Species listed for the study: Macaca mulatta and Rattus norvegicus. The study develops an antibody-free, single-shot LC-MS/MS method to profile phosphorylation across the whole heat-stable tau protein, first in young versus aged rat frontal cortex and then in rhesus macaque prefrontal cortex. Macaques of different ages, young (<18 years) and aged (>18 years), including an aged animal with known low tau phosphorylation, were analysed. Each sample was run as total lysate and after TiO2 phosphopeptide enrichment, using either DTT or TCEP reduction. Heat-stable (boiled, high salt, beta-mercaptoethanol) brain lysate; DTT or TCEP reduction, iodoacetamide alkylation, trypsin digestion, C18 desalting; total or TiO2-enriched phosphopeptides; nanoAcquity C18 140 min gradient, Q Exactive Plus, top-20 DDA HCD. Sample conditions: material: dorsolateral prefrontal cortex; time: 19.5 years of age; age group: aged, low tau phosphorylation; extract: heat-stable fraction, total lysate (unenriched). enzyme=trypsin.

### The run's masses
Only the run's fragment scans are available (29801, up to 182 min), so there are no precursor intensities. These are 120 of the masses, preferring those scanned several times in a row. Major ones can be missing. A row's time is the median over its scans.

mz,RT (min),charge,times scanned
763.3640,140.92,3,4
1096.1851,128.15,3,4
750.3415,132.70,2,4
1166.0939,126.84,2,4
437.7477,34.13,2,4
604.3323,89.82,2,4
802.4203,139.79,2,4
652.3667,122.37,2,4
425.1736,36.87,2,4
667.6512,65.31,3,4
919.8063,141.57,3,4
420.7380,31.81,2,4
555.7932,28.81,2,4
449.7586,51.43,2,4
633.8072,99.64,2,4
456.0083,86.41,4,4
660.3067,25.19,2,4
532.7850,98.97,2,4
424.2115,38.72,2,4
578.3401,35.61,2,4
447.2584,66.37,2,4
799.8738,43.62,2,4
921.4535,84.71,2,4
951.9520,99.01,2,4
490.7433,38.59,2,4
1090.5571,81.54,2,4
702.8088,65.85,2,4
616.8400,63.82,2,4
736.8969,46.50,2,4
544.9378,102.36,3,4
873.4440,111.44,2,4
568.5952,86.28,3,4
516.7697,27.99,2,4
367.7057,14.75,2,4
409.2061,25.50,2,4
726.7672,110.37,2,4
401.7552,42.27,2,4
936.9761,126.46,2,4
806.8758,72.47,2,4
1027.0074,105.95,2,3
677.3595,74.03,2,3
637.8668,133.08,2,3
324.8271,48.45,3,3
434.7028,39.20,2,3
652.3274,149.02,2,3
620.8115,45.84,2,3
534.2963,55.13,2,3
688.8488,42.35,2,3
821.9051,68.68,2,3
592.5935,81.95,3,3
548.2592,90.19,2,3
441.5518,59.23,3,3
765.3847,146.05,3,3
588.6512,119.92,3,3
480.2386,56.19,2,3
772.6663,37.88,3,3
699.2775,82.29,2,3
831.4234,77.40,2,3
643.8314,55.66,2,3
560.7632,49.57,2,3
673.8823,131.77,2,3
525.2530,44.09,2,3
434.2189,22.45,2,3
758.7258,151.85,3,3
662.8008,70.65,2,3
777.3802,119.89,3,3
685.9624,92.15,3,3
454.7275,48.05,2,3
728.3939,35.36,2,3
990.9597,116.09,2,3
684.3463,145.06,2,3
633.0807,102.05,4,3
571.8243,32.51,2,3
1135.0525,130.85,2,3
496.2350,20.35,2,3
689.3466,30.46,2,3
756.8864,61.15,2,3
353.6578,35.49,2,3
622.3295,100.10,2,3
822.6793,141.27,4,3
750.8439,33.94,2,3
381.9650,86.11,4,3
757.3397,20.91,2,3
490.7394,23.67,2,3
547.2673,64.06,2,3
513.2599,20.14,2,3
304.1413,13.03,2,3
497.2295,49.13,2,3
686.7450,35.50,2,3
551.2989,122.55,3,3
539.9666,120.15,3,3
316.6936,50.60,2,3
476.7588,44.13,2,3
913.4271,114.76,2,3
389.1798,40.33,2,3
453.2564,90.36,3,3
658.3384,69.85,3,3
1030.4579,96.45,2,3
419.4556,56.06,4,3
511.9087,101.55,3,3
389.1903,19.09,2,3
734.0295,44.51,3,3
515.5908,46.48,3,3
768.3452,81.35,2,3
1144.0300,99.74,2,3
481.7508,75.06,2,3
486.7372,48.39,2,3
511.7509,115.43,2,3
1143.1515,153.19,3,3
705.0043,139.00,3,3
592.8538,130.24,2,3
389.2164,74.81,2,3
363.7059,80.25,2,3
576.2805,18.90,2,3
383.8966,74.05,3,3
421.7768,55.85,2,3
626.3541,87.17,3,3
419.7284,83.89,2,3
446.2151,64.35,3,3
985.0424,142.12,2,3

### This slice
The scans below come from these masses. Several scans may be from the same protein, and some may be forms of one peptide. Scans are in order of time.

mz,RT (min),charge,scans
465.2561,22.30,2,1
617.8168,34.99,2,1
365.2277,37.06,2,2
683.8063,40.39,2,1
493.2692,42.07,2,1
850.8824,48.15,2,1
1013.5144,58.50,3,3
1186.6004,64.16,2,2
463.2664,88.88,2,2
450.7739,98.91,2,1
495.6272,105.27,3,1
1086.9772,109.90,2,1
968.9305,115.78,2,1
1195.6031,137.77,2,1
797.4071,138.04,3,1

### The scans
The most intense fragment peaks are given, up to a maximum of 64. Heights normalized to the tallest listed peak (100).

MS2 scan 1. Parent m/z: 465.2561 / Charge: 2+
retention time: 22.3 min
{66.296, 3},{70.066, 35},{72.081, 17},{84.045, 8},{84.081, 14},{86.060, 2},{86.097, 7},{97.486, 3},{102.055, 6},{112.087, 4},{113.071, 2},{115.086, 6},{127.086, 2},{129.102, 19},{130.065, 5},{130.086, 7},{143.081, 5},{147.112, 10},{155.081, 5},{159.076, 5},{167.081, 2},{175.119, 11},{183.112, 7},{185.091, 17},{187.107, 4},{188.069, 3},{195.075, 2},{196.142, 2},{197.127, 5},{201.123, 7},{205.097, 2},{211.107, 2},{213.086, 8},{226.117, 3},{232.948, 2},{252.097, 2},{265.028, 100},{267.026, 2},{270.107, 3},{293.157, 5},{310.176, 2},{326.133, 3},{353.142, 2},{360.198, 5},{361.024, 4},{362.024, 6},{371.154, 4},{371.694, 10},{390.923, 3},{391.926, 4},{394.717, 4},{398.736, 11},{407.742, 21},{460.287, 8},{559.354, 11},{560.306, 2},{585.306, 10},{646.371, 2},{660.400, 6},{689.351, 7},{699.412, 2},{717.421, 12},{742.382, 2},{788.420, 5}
Interpretation: DPGTVANKK (99%)
From: Signal transducing adapter molecule 1 (STAM, H9ESU1)
Explained peaks: 70.066: Imm-P, 407.742: y(8)++, 129.102: y(1)-H2O, 185.091: a(2), 72.081: Imm-V, 84.081: Imm-K-NH3, 717.421: y(7), 559.354: y(5), 398.736: y(8)-H2O++, 147.112: y(1), 460.287: y(4), 213.086: b(2), 130.086: y(1)-NH3, 660.400: y(6), 371.154: b(4), 270.107: b(3), 699.412: y(7)-H2O, 195.075: b(2)-H2O, 252.097: b(3)-H2O, 353.142: b(4)-H2O

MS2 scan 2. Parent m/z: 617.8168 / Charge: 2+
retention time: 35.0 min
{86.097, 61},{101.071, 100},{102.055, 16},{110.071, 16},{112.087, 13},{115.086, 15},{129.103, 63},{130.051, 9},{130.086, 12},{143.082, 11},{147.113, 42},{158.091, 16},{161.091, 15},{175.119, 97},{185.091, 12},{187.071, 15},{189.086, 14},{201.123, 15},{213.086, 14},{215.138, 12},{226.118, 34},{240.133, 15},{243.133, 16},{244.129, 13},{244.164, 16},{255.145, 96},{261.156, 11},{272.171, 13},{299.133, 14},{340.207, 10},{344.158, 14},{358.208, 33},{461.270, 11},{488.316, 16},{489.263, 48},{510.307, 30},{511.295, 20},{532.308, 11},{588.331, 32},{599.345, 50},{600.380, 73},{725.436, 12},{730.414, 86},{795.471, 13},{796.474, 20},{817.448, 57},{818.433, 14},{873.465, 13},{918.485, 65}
Interpretation: TSQTSPTASLNK (99%)
From: Family with sequence similarity 169 member A (FAM169A, G7MUR4)
Explained peaks: 101.071: Imm-Q, 730.414: y(7), 918.485: y(9), 129.103: y(1)-H2O, 86.097: Imm-L/I, 817.448: y(8), 147.113: y(1), 161.091: a(2), 189.086: b(2), 299.133: b(3)-H2O, 244.129: y(2)-NH3, 130.086: y(1)-NH3, 461.270: y(4), 532.308: y(5), 261.156: y(2)

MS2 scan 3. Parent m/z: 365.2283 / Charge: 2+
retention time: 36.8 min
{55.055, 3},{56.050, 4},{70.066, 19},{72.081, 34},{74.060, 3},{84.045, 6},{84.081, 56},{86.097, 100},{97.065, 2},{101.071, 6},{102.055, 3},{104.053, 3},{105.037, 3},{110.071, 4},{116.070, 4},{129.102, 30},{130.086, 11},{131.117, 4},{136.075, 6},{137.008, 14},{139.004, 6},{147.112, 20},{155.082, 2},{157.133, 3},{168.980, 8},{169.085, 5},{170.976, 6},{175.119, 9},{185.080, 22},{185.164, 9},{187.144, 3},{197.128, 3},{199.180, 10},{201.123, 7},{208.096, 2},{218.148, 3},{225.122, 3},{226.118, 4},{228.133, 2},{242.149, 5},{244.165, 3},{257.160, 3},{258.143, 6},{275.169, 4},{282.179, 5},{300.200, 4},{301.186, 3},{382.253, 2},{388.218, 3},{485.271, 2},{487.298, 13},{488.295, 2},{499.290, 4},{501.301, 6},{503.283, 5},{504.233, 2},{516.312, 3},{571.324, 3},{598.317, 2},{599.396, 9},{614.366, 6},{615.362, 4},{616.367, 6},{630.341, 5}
Interpretation: unassigned

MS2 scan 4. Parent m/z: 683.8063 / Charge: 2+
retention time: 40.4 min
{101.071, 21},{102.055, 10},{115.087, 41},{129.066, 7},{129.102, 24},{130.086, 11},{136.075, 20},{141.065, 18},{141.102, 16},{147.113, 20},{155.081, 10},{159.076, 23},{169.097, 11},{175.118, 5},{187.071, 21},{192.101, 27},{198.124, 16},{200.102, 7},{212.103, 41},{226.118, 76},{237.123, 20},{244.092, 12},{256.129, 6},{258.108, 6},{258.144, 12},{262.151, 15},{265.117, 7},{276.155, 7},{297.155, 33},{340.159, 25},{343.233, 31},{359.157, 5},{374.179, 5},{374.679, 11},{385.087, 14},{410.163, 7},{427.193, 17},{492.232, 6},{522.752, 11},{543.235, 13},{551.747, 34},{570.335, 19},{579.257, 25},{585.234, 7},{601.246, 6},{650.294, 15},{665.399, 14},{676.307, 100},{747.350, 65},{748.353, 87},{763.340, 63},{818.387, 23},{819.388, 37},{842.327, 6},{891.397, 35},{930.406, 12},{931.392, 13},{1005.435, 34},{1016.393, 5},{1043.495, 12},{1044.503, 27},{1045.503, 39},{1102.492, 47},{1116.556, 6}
Interpretation: YTPNQSPGMESR (99%)
From: G protein-regulated inducer of neurite outgrowth 1 (GPRIN1, H9FPJ5)
Explained peaks: 676.307: y(6), 763.340: y(7), 1102.492: y(10), 891.397: y(8), 1005.435: y(9), 551.747: y(10)++, 579.257: y(5), 340.159: int PNQ, 101.071: Imm-Q, 237.123: a(2), 136.075: Imm-Y, 427.193: int PNQS, 262.151: y(2), 543.235: y(10)-NH3++, 102.055: Imm-E, 265.117: b(2), 175.118: y(1)

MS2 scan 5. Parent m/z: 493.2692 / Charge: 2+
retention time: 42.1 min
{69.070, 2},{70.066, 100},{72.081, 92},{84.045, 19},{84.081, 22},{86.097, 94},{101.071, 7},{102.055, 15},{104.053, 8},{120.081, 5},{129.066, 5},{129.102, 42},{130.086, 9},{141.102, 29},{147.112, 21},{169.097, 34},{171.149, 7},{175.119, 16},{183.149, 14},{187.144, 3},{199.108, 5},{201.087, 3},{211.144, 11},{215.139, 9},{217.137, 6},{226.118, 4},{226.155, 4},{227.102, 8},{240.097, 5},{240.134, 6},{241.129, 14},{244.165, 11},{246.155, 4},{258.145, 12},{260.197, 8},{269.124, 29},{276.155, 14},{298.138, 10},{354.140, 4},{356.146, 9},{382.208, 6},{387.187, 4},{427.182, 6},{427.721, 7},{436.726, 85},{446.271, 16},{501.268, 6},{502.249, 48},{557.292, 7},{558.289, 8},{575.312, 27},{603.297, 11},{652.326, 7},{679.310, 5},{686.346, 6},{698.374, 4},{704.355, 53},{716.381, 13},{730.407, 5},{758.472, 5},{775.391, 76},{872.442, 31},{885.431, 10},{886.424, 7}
Interpretation: IPAEETVAR (99%)
From: Proline rich 36 (PRR36, F7AVI8)
Explained peaks: 70.066: Imm-P, 86.097: Imm-L/I, 72.081: Imm-V, 436.726: y(8)++, 775.391: y(7), 704.355: y(6), 169.097: int PA, 872.442: y(8), 141.102: int PA-CO, 575.312: y(5), 84.045: Imm-E-H2O, 175.119: y(1), 446.271: y(4), 102.055: Imm-E, 183.149: a(2), 211.144: b(2), 298.138: int PAE, 558.289: y(5)-NH3, 427.721: y(8)-H2O++, 686.346: y(6)-H2O, 427.182: int PAEE, 246.155: y(2), 201.087: int AE

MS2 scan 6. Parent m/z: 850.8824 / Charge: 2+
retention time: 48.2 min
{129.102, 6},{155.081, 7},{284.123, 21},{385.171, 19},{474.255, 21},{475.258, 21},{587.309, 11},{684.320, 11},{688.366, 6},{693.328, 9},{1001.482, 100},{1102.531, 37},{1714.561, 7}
Interpretation: EADPGETPSETPSEVR (90%)
From: 1-phosphatidylinositol 4,5-bisphosphate phosphodiesterase (PLCB1, F6ZKL2)
Explained peaks: 1001.482: y(9), 1102.531: y(10), 284.123: int ADP, 385.171: int PGET, 587.309: y(5), 684.320: y(13)-H2O++, 693.328: y(13)++, 155.081: int PG, 688.366: y(6)

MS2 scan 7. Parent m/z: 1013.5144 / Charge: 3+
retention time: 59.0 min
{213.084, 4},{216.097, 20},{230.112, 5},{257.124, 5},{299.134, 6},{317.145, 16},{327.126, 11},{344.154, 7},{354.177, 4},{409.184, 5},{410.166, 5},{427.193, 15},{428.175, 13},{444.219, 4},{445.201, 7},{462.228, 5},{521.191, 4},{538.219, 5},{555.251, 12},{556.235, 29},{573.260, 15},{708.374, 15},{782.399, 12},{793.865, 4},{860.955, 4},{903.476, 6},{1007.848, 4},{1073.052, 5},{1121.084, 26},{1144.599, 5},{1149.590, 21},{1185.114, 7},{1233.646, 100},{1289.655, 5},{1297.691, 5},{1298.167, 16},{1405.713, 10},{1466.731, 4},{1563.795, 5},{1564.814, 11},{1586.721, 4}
Interpretation: QTSQQPAGPPAQQRPPPQGGPPQPGPGPQR (90%)
From: Synapsin-1 (SYN1, H9EU66)
Explained peaks: 1233.646: y(25)++, 556.235: b(5)-NH3, 1121.084: y(22)++, 1149.590: y(23)++, 216.097: int SQ, 317.145: b(3), 427.193: b(4)-H2O, 573.260: b(5), 708.374: y(7), 428.175: b(4)-NH3, 555.251: b(5)-H2O, 782.399: y(16)++, 445.201: b(4), 344.154: int SQQ, 1185.114: y(24)++, 299.134: b(3)-H2O, 230.112: b(2), 257.124: int QQ, 1563.795: y(16), 213.084: b(2)-NH3, 1466.731: y(15), 1007.848: p-NH3+++, 354.177: int QQP

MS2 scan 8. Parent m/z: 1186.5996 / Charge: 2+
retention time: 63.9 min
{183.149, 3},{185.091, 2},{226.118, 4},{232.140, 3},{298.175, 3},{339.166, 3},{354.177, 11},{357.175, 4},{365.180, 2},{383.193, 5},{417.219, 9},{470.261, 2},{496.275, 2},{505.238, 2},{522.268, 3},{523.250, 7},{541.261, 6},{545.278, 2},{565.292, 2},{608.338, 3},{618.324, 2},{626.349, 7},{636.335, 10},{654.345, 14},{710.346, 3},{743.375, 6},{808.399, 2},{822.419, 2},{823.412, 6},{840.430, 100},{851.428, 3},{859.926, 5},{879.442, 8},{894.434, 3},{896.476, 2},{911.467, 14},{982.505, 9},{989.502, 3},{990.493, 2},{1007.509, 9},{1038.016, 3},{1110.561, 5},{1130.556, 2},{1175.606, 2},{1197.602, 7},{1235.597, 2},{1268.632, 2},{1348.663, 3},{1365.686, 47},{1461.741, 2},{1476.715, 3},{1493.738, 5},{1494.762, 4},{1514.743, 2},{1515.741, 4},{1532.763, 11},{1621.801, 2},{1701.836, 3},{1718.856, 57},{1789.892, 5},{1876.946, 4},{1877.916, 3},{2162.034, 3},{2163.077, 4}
Interpretation: LPSPTSAPQQPASQAAPPTQGQGR (99%)
From: Synapsin-1 (SYN1, H9EU66)
Explained peaks: 840.430: y(8), 1718.856: y(17), 1365.686: y(14), 654.345: b(7), 911.467: y(9), 1532.763: b(16), 354.177: int PQQ, 636.335: b(7)-H2O, 982.505: y(10), 1007.509: b(10), 417.219: y(4), 626.349: a(7), 1197.602: y(12), 541.261: int PSPTSA, 743.375: y(7), 823.412: y(8)-NH3, 1110.561: y(11), 1493.738: y(15), 383.193: int PSPT, 859.926: y(17)++, 1789.892: y(18), 1515.741: b(16)-NH3, 357.175: int PTSA, 226.118: int PQ, 2162.034: y(22), 183.149: a(2), 232.140: y(2), 1701.836: y(17)-NH3, 1348.663: y(14)-NH3, 1038.016: y(21)++, 522.268: int PQQPA, 894.434: y(9)-NH3, 298.175: b(3), 1476.715: y(15)-NH3, 1514.743: b(16)-H2O, 1461.741: b(15), 1621.801: y(16), 990.493: b(10)-NH3, 1268.632: y(13), 1175.606: b(12), 185.091: int PS, 545.278: y(5), 822.419: y(8)-H2O, 496.275: b(5), 565.292: b(6)-H2O

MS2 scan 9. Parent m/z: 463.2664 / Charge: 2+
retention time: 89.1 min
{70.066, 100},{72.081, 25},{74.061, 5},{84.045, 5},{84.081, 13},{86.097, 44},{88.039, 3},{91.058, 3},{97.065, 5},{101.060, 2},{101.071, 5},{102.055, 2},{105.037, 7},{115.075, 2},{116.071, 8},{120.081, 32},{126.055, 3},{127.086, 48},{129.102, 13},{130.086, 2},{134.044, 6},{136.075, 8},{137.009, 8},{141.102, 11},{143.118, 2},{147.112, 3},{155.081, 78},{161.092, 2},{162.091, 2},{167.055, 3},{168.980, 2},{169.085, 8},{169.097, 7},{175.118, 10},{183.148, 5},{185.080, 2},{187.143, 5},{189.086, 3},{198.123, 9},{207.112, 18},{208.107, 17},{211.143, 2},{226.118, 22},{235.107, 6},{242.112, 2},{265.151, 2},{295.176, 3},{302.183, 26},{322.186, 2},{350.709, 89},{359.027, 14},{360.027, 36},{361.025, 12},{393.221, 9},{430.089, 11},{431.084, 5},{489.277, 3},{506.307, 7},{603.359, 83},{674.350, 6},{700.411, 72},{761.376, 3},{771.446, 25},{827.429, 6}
Interpretation: GPAPPLAFR (99%)
From: Proline rich 36 (PRR36, F7AVI8)
Explained peaks: 70.066: Imm-P, 350.709: y(6)++, 603.359: y(5), 155.081: b(2), 700.411: y(6), 127.086: a(2), 86.097: Imm-L/I, 120.081: Imm-F, 302.183: y(5)++, 771.446: y(7), 226.118: b(3), 208.107: b(3)-H2O, 141.102: int PA-CO, 175.118: y(1), 393.221: y(3), 198.123: a(3), 169.097: int PA, 506.307: y(4), 183.148: int PL-CO, 489.277: y(4)-NH3, 211.143: int PL, 322.186: y(2)

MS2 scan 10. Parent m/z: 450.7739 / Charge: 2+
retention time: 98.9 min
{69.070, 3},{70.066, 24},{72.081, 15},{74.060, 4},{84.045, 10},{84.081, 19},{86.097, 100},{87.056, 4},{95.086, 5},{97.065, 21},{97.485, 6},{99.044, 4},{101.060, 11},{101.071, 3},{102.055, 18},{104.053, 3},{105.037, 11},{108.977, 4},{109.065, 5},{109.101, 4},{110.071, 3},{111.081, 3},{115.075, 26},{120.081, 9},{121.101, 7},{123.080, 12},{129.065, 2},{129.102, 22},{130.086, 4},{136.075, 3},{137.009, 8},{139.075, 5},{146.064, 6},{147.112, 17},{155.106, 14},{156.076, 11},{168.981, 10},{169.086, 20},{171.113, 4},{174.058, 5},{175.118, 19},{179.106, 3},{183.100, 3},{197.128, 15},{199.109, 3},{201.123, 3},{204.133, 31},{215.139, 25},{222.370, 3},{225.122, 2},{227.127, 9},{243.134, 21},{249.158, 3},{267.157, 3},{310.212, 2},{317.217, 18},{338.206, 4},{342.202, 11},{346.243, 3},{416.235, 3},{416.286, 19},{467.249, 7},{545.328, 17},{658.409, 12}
Interpretation: ELLEVIGK (98%)
From: Ankyrin repeat and MYND domain-containing protein 2 (ANKMY2, A0A5F8A1B5)
Explained peaks: 86.097: Imm-L/I, 204.133: y(2), 215.139: a(2), 129.102: y(1)-H2O, 243.134: b(2), 84.081: Imm-K-NH3, 416.286: y(4), 317.217: y(3), 102.055: a(1), 545.328: y(5), 147.112: y(1), 72.081: Imm-V, 658.409: y(6), 342.202: int LEV, 84.045: Imm-E-H2O, 467.249: b(4)-H2O, 130.086: y(1)-NH3, 171.113: int IG, 338.206: b(3)-H2O, 225.122: b(2)-H2O

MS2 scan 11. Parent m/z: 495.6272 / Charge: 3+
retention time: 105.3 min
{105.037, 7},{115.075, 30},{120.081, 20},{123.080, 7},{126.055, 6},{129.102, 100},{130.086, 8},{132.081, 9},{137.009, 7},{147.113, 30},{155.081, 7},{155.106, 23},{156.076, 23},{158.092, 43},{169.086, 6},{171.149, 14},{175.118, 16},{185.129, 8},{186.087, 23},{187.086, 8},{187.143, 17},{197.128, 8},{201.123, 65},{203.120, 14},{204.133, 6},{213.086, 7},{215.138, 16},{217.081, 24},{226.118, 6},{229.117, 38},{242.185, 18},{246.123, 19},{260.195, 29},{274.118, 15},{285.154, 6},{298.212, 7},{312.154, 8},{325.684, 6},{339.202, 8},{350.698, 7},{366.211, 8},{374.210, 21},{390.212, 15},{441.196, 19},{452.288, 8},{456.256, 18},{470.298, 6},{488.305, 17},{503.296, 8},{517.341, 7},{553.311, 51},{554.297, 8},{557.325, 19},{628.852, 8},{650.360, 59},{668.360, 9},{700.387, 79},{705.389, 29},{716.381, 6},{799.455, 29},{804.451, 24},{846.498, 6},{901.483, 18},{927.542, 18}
Interpretation: LTLALAPGPPPPPSR via the M+1 peak (98%)
From: Proline rich 36 (PRR36, F7AVI8)
Explained peaks: 650.360: y(6), 553.311: y(5), 158.092: y(1)-NH3, 374.210: y(7)++, 901.483: y(9), 456.256: y(4), 187.143: a(2), 175.118: y(1), 215.138: b(2), 339.202: int LAPG, 197.128: b(2)-H2O, 298.212: int LAL, 226.118: int APG, 325.684: y(6)++

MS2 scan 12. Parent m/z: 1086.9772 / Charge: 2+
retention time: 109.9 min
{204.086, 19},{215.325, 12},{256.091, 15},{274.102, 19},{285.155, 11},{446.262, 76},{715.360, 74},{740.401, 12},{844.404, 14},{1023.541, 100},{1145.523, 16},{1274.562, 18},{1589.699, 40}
Interpretation: DSAYFSDLETEAEPTSGPEK (90%)
From: non-specific serine/threonine protein kinase (AATK, A0A5F8AIF6)
Explained peaks: 715.360: y(7), 1589.699: y(15), 274.102: b(3), 1274.562: y(12), 1145.523: y(11), 256.091: b(3)-H2O, 844.404: y(8)

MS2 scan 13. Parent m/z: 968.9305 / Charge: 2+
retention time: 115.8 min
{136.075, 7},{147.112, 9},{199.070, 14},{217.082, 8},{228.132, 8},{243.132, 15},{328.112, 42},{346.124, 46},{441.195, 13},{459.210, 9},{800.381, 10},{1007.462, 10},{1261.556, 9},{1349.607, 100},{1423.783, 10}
Interpretation: ESELEPMNGEIMDDSLK (90%)
From: Family with sequence similarity 169 member A (FAM169A, G7MUR4)
Explained peaks: 1349.607: y(12), 346.124: b(3), 328.112: b(3)-H2O, 243.132: int EL, 199.070: b(2)-H2O, 441.195: b(4)-H2O, 1007.462: y(9), 459.210: b(4), 147.112: y(1), 217.082: b(2)

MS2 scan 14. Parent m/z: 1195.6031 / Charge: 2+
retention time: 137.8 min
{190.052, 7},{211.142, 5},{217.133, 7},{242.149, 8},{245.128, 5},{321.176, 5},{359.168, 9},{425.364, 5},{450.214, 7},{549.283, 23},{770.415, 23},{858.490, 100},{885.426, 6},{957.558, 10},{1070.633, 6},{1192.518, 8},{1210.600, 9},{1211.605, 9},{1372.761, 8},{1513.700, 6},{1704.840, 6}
Interpretation: LQPFNSSEDSTNLVPLVVESSK (90%)
From: Family with sequence similarity 169 member A (FAM169A, G7MUR4)
Explained peaks: 858.490: y(8), 549.283: y(5), 957.558: y(9), 359.168: int PFN, 242.149: b(2), 1372.761: y(13), 450.214: y(4), 217.133: int PF-CO, 1070.633: y(10), 321.176: y(3), 245.128: int PF, 211.142: int PL

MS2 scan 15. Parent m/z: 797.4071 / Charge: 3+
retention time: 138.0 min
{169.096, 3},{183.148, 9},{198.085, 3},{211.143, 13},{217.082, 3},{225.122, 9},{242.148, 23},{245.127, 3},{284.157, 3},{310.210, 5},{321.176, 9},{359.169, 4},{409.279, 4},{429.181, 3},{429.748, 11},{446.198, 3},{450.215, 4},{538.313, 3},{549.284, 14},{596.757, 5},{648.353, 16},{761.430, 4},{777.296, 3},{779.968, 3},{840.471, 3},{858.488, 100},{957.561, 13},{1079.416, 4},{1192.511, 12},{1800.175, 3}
Same neutral mass as scan 14, in a different charge state and at about the same time. Recurring here: scan 14's b(2), y(3), y(4), y(5), y(8) and y(9).
Interpretation: LQPFNSSEDSTNLVPLVVESSK (90%)
From: Family with sequence similarity 169 member A (FAM169A, G7MUR4)
Explained peaks: 858.488: y(8), 242.148: b(2), 648.353: y(6), 549.284: y(5), 957.561: y(9), 211.143: int PL, 429.748: y(8)++, 321.176: y(3), 183.148: int PL-CO, 225.122: b(2)-NH3, 310.210: int LVP, 359.169: int PFN, 450.215: y(4), 409.279: int VPLV, 761.430: y(7), 840.471: y(8)-H2O, 446.198: int PFNS, 245.127: int PF, 217.082: int SE

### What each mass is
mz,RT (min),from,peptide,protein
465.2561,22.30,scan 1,DPGTVANKK,STAM
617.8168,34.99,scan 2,TSQTSPTASLNK,FAM169A
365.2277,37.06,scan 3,unknown,-
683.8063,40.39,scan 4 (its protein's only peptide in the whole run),YTPNQSPGMESR,GPRIN1 (rests on one peptide)
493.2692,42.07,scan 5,IPAEETVAR,PRR36
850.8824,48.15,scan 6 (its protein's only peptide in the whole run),EADPGETPSETPSEVR,PLCB1 (rests on one peptide)
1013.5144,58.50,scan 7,QTSQQPAGPPAQQRPPPQGGPPQPGPGPQR,SYN1
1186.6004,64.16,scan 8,LPSPTSAPQQPASQAAPPTQGQGR,SYN1
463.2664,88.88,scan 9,GPAPPLAFR,PRR36
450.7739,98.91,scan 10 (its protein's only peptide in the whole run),ELLEVIGK,ANKMY2 (rests on one peptide)
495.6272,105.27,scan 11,LTLALAPGPPPPPSR via the M+1 peak,PRR36
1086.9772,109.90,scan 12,DSAYFSDLETEAEPTSGPEK,AATK
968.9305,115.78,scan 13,ESELEPMNGEIMDDSLK,FAM169A
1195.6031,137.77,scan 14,LQPFNSSEDSTNLVPLVVESSK,FAM169A
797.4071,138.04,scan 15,LQPFNSSEDSTNLVPLVVESSK,FAM169A

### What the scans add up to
- Scans 2, 13, 14 and 15: 3 peptides of Family with sequence similarity 169 member A (FAM169A, G7MUR4). These scans cover residues 357-368, 421-437 and 458-479 of its 670 residues.
- Scans 5, 9 and 11: 3 peptides of Proline rich 36 (PRR36, F7AVI8). These scans cover residues 135-143, 1072-1086 and 1143-1151 of its 1326 residues.
- Scans 7 and 8: 2 peptides of Synapsin-1 (SYN1, H9EU66). These scans cover residues 447-476 and 508-531 of its 705 residues.